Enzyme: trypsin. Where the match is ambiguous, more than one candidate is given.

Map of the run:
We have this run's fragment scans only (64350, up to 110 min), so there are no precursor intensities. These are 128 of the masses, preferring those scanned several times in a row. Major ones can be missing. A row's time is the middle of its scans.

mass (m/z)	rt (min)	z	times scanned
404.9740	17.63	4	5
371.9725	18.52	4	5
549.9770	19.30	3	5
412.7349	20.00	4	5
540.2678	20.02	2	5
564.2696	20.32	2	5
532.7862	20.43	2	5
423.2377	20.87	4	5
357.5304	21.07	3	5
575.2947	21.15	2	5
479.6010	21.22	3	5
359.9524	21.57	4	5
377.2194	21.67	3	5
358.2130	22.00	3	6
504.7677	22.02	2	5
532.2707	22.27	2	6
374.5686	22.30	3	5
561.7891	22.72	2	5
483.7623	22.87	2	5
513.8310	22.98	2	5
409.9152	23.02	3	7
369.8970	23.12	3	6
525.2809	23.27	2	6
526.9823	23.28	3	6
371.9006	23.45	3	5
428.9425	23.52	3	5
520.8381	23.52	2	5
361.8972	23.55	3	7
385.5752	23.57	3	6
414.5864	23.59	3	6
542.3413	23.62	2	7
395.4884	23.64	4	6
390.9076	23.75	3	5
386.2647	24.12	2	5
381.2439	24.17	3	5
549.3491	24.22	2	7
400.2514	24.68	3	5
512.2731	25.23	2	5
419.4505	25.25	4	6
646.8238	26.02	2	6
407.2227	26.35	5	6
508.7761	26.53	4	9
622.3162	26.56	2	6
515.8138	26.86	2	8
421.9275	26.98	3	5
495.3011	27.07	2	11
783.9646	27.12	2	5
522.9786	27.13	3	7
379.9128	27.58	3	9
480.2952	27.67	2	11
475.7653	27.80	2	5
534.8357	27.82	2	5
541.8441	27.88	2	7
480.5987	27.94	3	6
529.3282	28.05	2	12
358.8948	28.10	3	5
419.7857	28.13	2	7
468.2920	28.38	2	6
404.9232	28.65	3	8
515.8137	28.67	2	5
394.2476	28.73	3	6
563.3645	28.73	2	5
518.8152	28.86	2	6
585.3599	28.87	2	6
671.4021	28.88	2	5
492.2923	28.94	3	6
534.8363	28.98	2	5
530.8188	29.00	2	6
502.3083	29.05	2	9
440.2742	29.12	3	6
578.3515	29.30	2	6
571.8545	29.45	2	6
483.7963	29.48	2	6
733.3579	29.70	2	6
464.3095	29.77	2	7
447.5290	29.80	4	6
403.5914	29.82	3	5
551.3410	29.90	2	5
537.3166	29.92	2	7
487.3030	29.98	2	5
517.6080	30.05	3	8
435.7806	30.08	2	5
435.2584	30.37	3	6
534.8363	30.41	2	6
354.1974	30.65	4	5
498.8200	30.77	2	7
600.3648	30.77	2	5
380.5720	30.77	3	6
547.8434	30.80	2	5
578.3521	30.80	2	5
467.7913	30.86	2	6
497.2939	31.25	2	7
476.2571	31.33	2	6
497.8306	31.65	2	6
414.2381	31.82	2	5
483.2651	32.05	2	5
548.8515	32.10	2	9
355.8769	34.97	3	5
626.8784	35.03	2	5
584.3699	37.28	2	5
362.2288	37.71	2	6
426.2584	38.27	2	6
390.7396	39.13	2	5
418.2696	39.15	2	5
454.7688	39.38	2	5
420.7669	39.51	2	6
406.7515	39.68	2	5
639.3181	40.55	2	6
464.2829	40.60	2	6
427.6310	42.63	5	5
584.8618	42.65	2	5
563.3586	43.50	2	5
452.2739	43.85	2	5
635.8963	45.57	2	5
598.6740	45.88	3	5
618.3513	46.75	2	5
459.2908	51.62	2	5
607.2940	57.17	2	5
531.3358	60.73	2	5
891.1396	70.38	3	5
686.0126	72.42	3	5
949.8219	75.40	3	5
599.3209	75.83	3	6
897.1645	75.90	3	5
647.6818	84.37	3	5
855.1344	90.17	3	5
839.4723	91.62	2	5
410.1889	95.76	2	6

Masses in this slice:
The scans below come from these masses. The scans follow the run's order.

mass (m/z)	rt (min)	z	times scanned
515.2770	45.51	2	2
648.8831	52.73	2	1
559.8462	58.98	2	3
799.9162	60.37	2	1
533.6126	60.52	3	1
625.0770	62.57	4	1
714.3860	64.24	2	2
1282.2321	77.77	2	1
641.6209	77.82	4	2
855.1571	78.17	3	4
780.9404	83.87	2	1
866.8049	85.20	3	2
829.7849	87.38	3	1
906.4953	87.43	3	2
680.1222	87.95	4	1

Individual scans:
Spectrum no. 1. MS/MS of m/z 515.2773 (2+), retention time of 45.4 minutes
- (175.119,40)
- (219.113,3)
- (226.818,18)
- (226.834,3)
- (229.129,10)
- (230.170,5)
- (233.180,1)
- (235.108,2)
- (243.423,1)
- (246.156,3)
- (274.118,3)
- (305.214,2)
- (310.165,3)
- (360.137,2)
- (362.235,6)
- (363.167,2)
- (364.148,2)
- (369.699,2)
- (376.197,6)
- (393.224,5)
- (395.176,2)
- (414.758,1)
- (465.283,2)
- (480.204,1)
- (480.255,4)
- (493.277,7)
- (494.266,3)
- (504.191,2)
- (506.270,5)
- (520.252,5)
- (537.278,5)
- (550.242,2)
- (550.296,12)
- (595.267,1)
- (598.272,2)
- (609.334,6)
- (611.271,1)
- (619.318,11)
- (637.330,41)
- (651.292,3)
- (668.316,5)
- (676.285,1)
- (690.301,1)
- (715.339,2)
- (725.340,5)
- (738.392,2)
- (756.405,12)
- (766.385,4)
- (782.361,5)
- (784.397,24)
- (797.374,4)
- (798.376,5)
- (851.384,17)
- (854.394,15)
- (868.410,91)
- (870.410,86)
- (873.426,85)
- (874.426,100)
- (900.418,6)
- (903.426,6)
Peak assignments: 175.119 = y1 +R; 246.156 = y2 +A; 393.224 = y3 +F; 480.255 = y4 +S; 537.278 = y5 +G; 668.316 = y6 +M; 362.235 = b1 +[TMTpro]-G; 493.277 = b2 +M; 550.296 = b3 +G; 637.330 = b4 +S; 784.397 = b5 +F; 229.129 = y2-NH3; 376.197 = y3-NH3; 520.252 = y5-NH3; 651.292 = y6-NH3; 619.318 = b4-H2O; 766.385 = b5-H2O; 465.283 = a2; 609.334 = a4; 756.405 = a5; 506.270 = parent-H2O²⁺; 363.167 = int GSFA; 305.214 = intact tag
Peptide call: [TMTpro]-GMGSFAR [high, 99%]

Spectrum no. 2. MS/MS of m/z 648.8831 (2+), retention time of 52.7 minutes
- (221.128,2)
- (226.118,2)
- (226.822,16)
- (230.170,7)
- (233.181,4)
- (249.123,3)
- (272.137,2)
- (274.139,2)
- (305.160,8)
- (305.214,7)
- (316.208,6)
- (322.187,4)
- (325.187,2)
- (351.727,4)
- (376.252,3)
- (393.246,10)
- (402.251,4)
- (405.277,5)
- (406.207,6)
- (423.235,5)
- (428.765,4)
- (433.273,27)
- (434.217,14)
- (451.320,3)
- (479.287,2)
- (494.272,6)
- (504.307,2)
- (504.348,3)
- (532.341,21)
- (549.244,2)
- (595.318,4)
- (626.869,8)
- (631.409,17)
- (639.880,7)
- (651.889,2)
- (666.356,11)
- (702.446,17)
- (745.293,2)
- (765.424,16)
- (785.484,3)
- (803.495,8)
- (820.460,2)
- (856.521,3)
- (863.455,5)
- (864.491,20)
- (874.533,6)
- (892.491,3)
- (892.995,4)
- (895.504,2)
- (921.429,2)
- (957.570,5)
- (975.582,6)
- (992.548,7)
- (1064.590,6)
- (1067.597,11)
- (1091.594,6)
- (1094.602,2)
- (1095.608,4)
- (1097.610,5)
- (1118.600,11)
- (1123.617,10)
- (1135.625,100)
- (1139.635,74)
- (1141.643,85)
Peak assignments: 322.187 = y2 +FR; 423.235 = y3 +T; 494.272 = y4 +A; 595.318 = y5 +T; 666.356 = y6 +A; 765.424 = y7 +V; 864.491 = y8 +V; 433.273 = b1 +[TMTpro]-Q; 532.341 = b2 +V; 631.409 = b3 +V; 702.446 = b4 +A; 803.495 = b5 +T; 874.533 = b6 +A; 975.582 = b7 +T; 305.160 = y2-NH3; 406.207 = y3-NH3; 785.484 = b5-H2O; 856.521 = b6-H2O; 957.570 = b7-H2O; 405.277 = a1; 504.348 = a2; 639.880 = parent-H2O²⁺; 274.139 = int TAT; 305.214 = intact tag
Peptide call: [TMTpro]-QVVATATFR [high, 99%]

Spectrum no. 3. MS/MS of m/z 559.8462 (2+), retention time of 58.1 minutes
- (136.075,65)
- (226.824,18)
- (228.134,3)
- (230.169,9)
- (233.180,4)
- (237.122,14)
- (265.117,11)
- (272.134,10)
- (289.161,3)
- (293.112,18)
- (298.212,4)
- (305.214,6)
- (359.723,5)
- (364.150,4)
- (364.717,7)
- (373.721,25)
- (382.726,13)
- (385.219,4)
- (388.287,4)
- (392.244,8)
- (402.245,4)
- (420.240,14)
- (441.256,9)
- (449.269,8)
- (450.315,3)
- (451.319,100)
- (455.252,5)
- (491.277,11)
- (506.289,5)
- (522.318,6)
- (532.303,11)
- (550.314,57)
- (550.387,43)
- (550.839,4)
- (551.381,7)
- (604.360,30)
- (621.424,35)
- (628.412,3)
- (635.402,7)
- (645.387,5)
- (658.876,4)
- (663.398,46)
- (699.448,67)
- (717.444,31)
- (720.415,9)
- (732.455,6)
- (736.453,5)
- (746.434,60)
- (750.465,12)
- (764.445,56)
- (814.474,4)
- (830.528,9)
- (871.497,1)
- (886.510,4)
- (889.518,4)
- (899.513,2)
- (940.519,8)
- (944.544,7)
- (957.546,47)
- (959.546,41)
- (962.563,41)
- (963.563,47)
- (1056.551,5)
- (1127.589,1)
Peak assignments: 289.161 = y2 +NR; 402.245 = y3 +L; 628.412 = y5 +LL; 699.448 = y6 +A; 420.240 = b1 +[TMTpro]-D; 491.277 = b2 +A; 604.360 = b3 +L; 717.444 = b4 +L; 830.528 = b5 +L; 272.134 = y2-NH3; 385.219 = y3-NH3; 392.244 = a1; 550.839 = parent-H2O²⁺; 305.214 = intact tag
Peptide call: [TMTpro]-DALLLNR [high, 98%]

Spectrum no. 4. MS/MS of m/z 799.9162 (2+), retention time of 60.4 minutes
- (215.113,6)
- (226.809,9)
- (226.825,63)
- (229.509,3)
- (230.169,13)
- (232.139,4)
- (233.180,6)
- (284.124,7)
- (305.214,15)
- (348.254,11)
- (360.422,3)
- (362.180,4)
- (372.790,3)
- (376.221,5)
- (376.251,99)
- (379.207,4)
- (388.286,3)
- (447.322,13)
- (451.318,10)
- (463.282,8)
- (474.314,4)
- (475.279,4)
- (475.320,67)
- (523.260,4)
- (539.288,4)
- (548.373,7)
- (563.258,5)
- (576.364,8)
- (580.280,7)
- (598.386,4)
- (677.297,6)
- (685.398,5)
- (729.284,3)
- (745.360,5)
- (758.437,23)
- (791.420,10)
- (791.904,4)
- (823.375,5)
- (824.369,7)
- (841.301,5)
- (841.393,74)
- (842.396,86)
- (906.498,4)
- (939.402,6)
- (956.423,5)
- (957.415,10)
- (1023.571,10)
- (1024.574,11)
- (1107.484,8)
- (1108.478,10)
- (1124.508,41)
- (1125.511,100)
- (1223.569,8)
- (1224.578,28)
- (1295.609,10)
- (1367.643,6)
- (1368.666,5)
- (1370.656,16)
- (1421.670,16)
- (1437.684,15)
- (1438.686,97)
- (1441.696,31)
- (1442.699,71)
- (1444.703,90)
Peak assignments: 232.139 = y2 +GR; 379.207 = y3 +F; 523.260 = y5 +GS; 580.280 = y6 +G; 841.393 = y8 +FN; 956.423 = y9 +D; 1124.508 = y11 +PA; 1223.569 = y12 +V; 376.251 = b1 +[TMTpro]-A; 475.320 = b2 +V; 758.437 = b5 +PAD; 215.113 = y2-NH3; 362.180 = y3-NH3; 563.258 = y6-NH3; 677.297 = y7-NH3; 823.375 = y8-H2O; 824.369 = y8-NH3; 939.402 = y9-NH3; 1107.484 = y11-NH3; 348.254 = a1; 447.322 = a2; 284.124 = int PAD; 305.214 = intact tag; 1108.478 = y11-NH3 M+1
Peptide call: [TMTpro]-AVPADFNGGSFGR [high, 99%]

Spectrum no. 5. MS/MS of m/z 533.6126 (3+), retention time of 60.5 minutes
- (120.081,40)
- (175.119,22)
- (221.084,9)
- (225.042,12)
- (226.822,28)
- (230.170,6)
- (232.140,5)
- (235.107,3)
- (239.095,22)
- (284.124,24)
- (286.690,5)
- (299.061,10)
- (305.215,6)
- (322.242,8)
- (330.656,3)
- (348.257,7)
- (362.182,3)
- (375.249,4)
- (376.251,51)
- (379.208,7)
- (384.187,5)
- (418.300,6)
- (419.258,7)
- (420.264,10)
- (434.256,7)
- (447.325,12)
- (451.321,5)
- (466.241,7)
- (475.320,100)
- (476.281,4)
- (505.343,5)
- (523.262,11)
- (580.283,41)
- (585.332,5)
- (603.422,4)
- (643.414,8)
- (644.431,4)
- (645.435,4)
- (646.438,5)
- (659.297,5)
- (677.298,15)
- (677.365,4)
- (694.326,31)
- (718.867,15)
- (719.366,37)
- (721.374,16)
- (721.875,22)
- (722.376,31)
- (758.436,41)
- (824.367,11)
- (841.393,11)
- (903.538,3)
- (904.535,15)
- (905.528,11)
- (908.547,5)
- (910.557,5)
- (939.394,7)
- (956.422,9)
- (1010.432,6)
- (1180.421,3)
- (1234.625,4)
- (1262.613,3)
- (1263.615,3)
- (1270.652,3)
The same neutral mass as scan 4, in a different charge state and at about the same time. Recurring here: scan 4's b2, b5, y2, y3, y5, y6, y8 and y9.
Peak assignments: 175.119 = y1 +R; 232.140 = y2 +G; 379.208 = y3 +F; 466.241 = y4 +S; 523.262 = y5 +G; 580.283 = y6 +G; 694.326 = y7 +N; 841.393 = y8 +F; 956.422 = y9 +D; 376.251 = b1 +[TMTpro]-A; 475.320 = b2 +V; 643.414 = b4 +PA; 758.436 = b5 +D; 362.182 = y3-NH3; 677.298 = y7-NH3; 824.367 = y8-NH3; 939.394 = y9-NH3; 1010.432 = y10-NH3; 348.257 = a1; 447.325 = a2; 235.107 = int SF; 284.124 = int PAD; 120.081 = imm. F; 305.215 = intact tag
Peptide call: [TMTpro]-AVPADFNGGSFGR [high, 99%]

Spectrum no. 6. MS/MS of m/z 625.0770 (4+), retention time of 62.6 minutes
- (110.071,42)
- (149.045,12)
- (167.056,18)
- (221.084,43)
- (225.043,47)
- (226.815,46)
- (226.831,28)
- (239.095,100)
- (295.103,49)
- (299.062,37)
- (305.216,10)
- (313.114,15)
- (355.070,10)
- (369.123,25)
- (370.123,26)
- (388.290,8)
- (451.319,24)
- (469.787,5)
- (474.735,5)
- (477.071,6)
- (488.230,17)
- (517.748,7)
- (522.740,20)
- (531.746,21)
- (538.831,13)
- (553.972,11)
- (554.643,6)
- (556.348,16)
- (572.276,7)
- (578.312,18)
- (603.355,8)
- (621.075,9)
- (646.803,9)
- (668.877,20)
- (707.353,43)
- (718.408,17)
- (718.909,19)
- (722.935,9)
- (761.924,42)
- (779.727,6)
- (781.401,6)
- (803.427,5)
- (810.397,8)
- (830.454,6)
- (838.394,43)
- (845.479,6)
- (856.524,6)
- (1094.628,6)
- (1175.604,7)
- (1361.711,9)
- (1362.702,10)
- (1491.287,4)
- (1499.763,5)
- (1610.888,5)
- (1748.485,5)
Peak assignments: 451.319 = y1 +K[TMTpro]; 538.831 = y7²⁺; 603.355 = y8²⁺ +E; 668.877 = y9²⁺ +M; 718.408 = y10²⁺ +V; 761.924 = y11²⁺ +S; 830.454 = y12²⁺ +H; 553.972 = y12³⁺; 578.312 = b3 +[TMTpro]-TGD; 707.353 = b4 +E; 838.394 = b5 +M; 488.230 = b6²⁺ +H; 531.746 = b7²⁺ +S; 646.803 = b9²⁺ +VM; 522.740 = b7-H2O²⁺; 572.276 = b8-H2O²⁺; 810.397 = a5; 110.071 = imm. H; 305.216 = intact tag; 718.909 = y10²⁺ M+1
Peptide call: [TMTpro]-TGDEMHSVMEAGPMLRK[TMTpro] [high, 99%]

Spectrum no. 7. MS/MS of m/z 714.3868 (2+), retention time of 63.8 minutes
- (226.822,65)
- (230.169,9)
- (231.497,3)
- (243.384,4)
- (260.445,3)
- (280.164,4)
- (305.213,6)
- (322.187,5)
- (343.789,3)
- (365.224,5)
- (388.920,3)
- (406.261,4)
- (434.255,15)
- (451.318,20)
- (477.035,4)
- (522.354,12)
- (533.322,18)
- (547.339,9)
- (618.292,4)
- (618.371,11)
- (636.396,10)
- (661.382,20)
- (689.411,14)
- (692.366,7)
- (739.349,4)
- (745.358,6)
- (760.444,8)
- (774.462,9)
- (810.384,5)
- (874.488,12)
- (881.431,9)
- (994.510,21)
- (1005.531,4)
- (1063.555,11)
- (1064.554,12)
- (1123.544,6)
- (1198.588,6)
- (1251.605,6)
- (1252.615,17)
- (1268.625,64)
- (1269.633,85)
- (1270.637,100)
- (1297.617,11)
Peak assignments: 322.187 = y2 +FR; 739.349 = y6; 810.384 = y7 +A; 881.431 = y8 +A; 994.510 = y9 +L; 434.255 = b1 +[TMTpro]-E; 547.339 = b2 +L; 618.371 = b3 +A; 689.411 = b4 +A; 760.444 = b5 +A; 874.488 = b6 +N; 1005.531 = b7 +M; 406.261 = a1; 305.213 = intact tag
Peptide call: [TMTpro]-ELAAANMTFR [high, 99%]
Likely interfering peptide: [TMTpro]-IDQLSSDVQTLNAK[TMTpro] (3+), giving 451.318 = y1; 522.354 = y2; 533.322 = b2; 636.396 = y3; 661.382 = b3; 774.462 = b4; 1063.555 = b7

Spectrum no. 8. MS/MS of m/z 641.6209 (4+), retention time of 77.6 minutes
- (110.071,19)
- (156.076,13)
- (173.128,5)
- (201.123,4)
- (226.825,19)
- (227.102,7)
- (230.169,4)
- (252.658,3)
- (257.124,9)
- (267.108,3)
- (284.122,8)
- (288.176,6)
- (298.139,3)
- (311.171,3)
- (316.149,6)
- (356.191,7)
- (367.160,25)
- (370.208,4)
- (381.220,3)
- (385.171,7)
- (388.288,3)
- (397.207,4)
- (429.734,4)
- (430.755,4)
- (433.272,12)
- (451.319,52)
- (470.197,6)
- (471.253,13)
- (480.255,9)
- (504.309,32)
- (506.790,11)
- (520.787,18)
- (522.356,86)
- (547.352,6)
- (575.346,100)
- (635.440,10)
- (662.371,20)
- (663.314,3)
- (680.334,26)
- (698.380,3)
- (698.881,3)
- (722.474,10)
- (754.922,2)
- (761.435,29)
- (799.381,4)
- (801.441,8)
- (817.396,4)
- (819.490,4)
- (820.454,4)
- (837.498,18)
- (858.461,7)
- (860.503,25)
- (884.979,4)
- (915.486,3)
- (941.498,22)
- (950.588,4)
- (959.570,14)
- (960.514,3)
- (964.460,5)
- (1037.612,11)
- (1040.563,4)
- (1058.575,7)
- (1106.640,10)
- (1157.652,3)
Peak assignments: 451.319 = y1 +K[TMTpro]; 522.356 = y2 +A; 635.440 = y3 +L; 722.474 = y4 +S; 837.498 = y5 +D; 950.588 = y6 +I; 1037.612 = y7 +S; 433.272 = b1 +[TMTpro]-Q; 504.309 = b2 +A; 575.346 = b3 +A; 801.441 = b5 +PE; 858.461 = b6 +G; 1058.575 = b8 +TV; 1157.652 = b9 +V; 819.490 = y5-H2O; 941.498 = b7-H2O; 1040.563 = b8-H2O; 547.352 = a3; 173.128 = int TV-CO; 201.123 = int TV; 227.102 = int PE; 257.124 = int GAQ; 284.122 = int PEG; 298.139 = int APE; 316.149 = int SID; 356.191 = int VGAQ; 370.208 = int GAQI; 385.171 = int PEGT
Peptide call: [TMTpro]-QAAPEGTVVGAQISIDSLAK[TMTpro] [high, 99%]

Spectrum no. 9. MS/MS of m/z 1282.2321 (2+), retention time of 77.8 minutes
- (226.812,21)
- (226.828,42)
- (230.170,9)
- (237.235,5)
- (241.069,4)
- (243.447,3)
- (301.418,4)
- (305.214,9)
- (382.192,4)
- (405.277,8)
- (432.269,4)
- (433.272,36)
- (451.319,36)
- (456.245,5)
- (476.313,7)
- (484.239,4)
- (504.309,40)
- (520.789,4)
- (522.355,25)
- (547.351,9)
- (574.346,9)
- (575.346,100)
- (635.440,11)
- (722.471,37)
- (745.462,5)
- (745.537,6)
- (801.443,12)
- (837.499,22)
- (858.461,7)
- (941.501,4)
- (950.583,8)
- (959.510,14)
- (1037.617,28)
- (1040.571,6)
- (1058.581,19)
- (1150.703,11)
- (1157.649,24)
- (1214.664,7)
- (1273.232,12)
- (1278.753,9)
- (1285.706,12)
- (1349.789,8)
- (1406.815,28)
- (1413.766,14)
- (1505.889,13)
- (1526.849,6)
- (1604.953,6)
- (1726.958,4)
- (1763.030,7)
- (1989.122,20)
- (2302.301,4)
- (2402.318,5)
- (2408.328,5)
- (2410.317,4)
Same neutral mass as scan 8, at another charge and at about the same time. Shared peaks include scan 8's b9, y1, y2, y3, y4, y5, y6 and y7.
Peak assignments: 451.319 = y1 +K[TMTpro]; 522.355 = y2 +A; 635.440 = y3 +L; 722.471 = y4 +S; 837.499 = y5 +D; 950.583 = y6 +I; 1037.617 = y7 +S; 1150.703 = y8 +I; 1278.753 = y9 +Q; 1349.789 = y10 +A; 1406.815 = y11 +G; 1505.889 = y12 +V; 1604.953 = y13 +V; 1763.030 = y15 +GT; 1989.122 = y17 +PE; 433.272 = b1 +[TMTpro]-Q; 504.309 = b2 +A; 575.346 = b3 +A; 801.443 = b5 +PE; 858.461 = b6 +G; 959.510 = b7 +T; 1058.581 = b8 +V; 1157.649 = b9 +V; 1214.664 = b10 +G; 1285.706 = b11 +A; 1413.766 = b12 +Q; 1526.849 = b13 +I; 1726.958 = b15 +SI; 941.501 = b7-H2O; 1040.571 = b8-H2O; 405.277 = a1; 476.313 = a2; 547.351 = a3; 1273.232 = parent-H2O²⁺; 484.239 = int PEGTV; 305.214 = intact tag
Peptide call: [TMTpro]-QAAPEGTVVGAQISIDSLAK[TMTpro] [high, 99%]

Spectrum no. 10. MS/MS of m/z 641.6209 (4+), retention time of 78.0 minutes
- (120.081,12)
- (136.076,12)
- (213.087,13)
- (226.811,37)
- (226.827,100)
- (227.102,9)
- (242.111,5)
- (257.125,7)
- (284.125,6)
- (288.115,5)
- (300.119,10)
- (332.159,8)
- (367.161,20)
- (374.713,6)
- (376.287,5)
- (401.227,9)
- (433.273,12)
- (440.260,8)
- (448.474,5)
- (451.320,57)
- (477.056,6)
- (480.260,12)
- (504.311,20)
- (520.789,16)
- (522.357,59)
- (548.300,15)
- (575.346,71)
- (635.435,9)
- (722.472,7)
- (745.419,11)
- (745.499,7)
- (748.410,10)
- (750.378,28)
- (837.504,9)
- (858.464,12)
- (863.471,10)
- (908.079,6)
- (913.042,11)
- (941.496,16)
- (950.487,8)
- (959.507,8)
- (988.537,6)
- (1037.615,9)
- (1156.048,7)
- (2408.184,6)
The same precursor as scan 8 and at about the same time. Recurring here: scan 8's b3, b6, y1, y2, y3, y4, y5 and y7.
Peak assignments: 451.320 = y1 +K[TMTpro]; 522.357 = y2 +A; 635.435 = y3 +L; 722.472 = y4 +S; 837.504 = y5 +D; 1037.615 = y7 +SI; 433.273 = b1 +[TMTpro]-Q; 504.311 = b2 +A; 575.346 = b3 +A; 858.464 = b6 +PEG; 959.507 = b7 +T; 941.496 = b7-H2O; 257.125 = int GAQ; 284.125 = int PEG
Peptide call: [TMTpro]-QAAPEGTVVGAQISIDSLAK[TMTpro] [high, 99%]

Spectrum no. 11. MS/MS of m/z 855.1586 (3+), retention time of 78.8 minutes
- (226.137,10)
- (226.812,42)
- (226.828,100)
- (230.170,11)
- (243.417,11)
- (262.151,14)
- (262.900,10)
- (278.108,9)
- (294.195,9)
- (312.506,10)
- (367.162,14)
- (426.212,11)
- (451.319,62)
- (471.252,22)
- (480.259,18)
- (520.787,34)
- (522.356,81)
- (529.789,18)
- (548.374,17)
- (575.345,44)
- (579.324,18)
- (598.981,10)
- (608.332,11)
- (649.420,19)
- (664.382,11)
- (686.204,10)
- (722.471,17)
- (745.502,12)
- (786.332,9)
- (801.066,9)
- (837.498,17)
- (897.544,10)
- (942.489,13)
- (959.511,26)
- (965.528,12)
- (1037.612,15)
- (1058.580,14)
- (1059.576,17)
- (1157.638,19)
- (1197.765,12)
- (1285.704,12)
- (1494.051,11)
Same neutral mass as scan 8, at another charge. Shared peaks include that scan's b3, b8, b9, y1, y2, y4, y5 and y7.
Peak assignments: 451.319 = y1 +K[TMTpro]; 522.356 = y2 +A; 722.471 = y4 +SL; 837.498 = y5 +D; 1037.612 = y7 +SI; 575.345 = b3 +[TMTpro]-QAA; 959.511 = b7; 1058.580 = b8 +V; 1157.638 = b9 +V; 1285.704 = b11 +GA; 942.489 = b7-NH3; 1059.576 = b8 M+1
Peptide call: [TMTpro]-QAAPEGTVVGAQISIDSLAK[TMTpro] [high, 99%]

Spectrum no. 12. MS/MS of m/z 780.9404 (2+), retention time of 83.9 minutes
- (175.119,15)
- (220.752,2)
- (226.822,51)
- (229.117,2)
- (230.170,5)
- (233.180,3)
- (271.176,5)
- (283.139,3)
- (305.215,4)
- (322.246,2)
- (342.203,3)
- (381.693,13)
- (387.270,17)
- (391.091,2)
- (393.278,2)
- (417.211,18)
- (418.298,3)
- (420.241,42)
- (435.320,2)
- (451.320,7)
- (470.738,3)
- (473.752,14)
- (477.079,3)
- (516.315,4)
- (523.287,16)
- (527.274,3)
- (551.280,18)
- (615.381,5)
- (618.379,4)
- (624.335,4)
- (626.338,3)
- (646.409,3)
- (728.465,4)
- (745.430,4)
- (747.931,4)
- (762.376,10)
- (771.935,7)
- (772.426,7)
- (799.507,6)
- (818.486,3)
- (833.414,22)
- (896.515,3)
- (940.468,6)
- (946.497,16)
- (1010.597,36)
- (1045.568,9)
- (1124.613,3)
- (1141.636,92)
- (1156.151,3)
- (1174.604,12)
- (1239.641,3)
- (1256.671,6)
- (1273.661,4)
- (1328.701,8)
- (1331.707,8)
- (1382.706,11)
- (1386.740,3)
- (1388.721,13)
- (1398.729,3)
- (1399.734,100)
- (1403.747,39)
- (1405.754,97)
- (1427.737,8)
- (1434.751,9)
Peak assignments: 175.119 = y1 +R; 387.270 = y3 +VL; 516.315 = y4 +E; 615.381 = y5 +V; 728.465 = y6 +L; 799.507 = y7 +A; 1010.597 = y9 +PN; 1141.636 = y10 +M; 420.241 = b1 +[TMTpro]-D; 551.280 = b2 +M; 762.376 = b4 +PN; 833.414 = b5 +A; 946.497 = b6 +L; 1045.568 = b7 +V; 1174.604 = b8 +E; 271.176 = y2-NH3; 896.515 = y8-NH3; 1124.613 = y10-NH3; 523.287 = a2; 771.935 = parent-H2O²⁺; 772.426 = parent-NH3²⁺; 229.117 = int VE; 283.139 = int PNA; 342.203 = int LVE; 624.335 = int PNALVE; 305.215 = intact tag
Peptide call: [TMTpro]-DMPNALVEVLR [high, 99%]

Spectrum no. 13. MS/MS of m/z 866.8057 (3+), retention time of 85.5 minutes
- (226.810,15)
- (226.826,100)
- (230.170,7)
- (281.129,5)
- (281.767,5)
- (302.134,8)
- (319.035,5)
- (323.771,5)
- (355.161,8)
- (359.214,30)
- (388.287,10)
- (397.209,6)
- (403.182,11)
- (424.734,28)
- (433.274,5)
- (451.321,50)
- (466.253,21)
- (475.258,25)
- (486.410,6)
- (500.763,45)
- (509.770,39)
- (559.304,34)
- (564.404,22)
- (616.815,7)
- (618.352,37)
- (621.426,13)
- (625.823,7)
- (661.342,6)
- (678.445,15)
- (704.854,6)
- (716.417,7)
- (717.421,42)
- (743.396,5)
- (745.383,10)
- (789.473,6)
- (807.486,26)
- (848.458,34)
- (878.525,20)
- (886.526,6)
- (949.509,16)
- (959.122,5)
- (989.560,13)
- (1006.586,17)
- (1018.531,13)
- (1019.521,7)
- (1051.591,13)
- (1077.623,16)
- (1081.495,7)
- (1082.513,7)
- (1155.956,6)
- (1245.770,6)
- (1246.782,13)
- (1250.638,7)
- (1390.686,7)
Peak assignments: 451.321 = y1 +K[TMTpro]; 564.404 = y2 +L; 678.445 = y3 +N; 807.486 = y4 +E; 878.525 = y5 +A; 1006.586 = y6 +Q; 1077.623 = y7 +A; 433.274 = b2 +[TMTpro]-GA; 618.352 = b4 +AN; 717.421 = b5 +V; 848.458 = b6 +M; 949.509 = b7 +T; 1250.638 = b10 +SVD; 789.473 = y4-H2O; 989.560 = y6-NH3; 1018.531 = b8-H2O; 1019.521 = b8-NH3; 1390.686 = b12-H2O; 302.134 = int SVD; 403.182 = int TSVD
Peptide call: [TMTpro]-GAANVMTSVDASLAQAENLK[TMTpro] [high, 99%]

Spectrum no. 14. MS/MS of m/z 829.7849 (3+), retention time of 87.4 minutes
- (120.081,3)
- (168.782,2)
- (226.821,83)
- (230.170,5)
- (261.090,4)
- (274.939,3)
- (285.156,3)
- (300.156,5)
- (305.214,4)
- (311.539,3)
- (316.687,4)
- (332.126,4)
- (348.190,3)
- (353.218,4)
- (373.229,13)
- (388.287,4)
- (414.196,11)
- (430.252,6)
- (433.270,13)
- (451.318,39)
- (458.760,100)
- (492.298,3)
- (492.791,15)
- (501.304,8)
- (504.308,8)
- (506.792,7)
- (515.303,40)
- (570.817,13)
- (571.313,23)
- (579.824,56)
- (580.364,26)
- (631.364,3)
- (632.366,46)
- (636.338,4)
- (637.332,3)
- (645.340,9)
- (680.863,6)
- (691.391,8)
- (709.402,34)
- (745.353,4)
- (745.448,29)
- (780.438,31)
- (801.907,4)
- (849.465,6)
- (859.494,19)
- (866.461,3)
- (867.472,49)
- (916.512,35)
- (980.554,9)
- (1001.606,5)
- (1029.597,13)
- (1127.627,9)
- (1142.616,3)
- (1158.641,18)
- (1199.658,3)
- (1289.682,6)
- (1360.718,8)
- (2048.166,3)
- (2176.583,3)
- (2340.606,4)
Peak assignments: 451.318 = y1 +K[TMTpro]; 580.364 = y2 +E; 709.402 = y3 +E; 780.438 = y4 +A; 867.472 = y5 +S; 980.554 = y6 +L; 1127.627 = y7 +F; 433.270 = b1 +[TMTpro]-Q; 504.308 = b2 +A; 632.366 = b3 +Q; 745.448 = b4 +I; 859.494 = b5 +N; 916.512 = b6 +G; 1029.597 = b7 +L; 1158.641 = b8 +E; 1289.682 = b9 +M; 1360.718 = b10 +A; 691.391 = y3-H2O; 849.465 = y5-H2O; 1001.606 = a7; 261.090 = int EM; 285.156 = int ING; 300.156 = int GLE; 332.126 = int EMA; 348.190 = int FLS; 414.196 = int NGLE; 120.081 = imm. F; 305.214 = intact tag
Peptide call: [TMTpro]-QAQINGLEMAFLSAEEK[TMTpro] [high, 99%]

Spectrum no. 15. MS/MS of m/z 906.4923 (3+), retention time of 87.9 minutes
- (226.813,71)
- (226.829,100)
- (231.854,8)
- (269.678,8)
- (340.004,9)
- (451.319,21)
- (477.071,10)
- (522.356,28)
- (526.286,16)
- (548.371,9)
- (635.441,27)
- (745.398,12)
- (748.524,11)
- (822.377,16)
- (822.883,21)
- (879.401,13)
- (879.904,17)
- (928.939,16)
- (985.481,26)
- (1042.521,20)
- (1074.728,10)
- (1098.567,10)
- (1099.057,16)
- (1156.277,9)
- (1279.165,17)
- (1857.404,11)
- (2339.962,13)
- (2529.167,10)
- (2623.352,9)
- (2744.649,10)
Peak assignments: 451.319 = y1 +K[TMTpro]; 522.356 = y2 +A; 635.441 = y3 +I; 748.524 = y4 +L; 1074.728 = y7 +NVL; 822.377 = b11²⁺; 879.401 = b12²⁺ +N; 928.939 = b13²⁺ +V; 985.481 = b14²⁺ +L; 1098.567 = b16²⁺ +LI; 822.883 = b11²⁺ M+1; 879.904 = b12²⁺ M+1
Peptide call: [TMTpro]-FSDEEMREVTDNVLLIAK[TMTpro] [fairly high, 90%]

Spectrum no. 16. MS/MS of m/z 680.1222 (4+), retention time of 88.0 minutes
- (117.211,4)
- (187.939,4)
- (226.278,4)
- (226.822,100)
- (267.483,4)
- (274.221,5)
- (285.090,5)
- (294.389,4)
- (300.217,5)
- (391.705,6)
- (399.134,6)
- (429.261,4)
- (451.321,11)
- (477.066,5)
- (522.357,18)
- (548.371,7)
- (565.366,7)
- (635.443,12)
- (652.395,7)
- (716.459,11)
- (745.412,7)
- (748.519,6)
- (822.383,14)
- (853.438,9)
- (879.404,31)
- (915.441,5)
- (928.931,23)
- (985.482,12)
The same neutral mass as scan 15, at another charge and at about the same time. Recurring here: scan 15's b11²⁺, b12²⁺, b13²⁺, b14²⁺, y1, y2 and y3.
Peak assignments: 451.321 = y1 +K[TMTpro]; 522.357 = y2 +A; 635.443 = y3 +I; 822.383 = b11²⁺; 879.404 = b12²⁺ +N; 928.931 = b13²⁺ +V; 985.482 = b14²⁺ +L
Peptide call: [TMTpro]-FSDEEMREVTDNVLLIAK[TMTpro] [fairly high, 90%]

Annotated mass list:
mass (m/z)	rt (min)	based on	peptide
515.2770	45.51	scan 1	[TMTpro]-GMGSFAR
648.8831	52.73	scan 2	[TMTpro]-QVVATATFR
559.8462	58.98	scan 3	[TMTpro]-DALLLNR
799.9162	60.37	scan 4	[TMTpro]-AVPADFNGGSFGR
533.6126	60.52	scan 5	[TMTpro]-AVPADFNGGSFGR
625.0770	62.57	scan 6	[TMTpro]-TGDEMHSVMEAGPMLRK[TMTpro]
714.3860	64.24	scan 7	[TMTpro]-ELAAANMTFR
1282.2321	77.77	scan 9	[TMTpro]-QAAPEGTVVGAQISIDSLAK[TMTpro]
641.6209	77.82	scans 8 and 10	[TMTpro]-QAAPEGTVVGAQISIDSLAK[TMTpro]
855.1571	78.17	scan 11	[TMTpro]-QAAPEGTVVGAQISIDSLAK[TMTpro]
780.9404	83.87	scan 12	[TMTpro]-DMPNALVEVLR
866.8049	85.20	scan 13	[TMTpro]-GAANVMTSVDASLAQAENLK[TMTpro]
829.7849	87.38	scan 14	[TMTpro]-QAQINGLEMAFLSAEEK[TMTpro]
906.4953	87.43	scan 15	[TMTpro]-FSDEEMREVTDNVLLIAK[TMTpro]
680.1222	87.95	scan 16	[TMTpro]-FSDEEMREVTDNVLLIAK[TMTpro]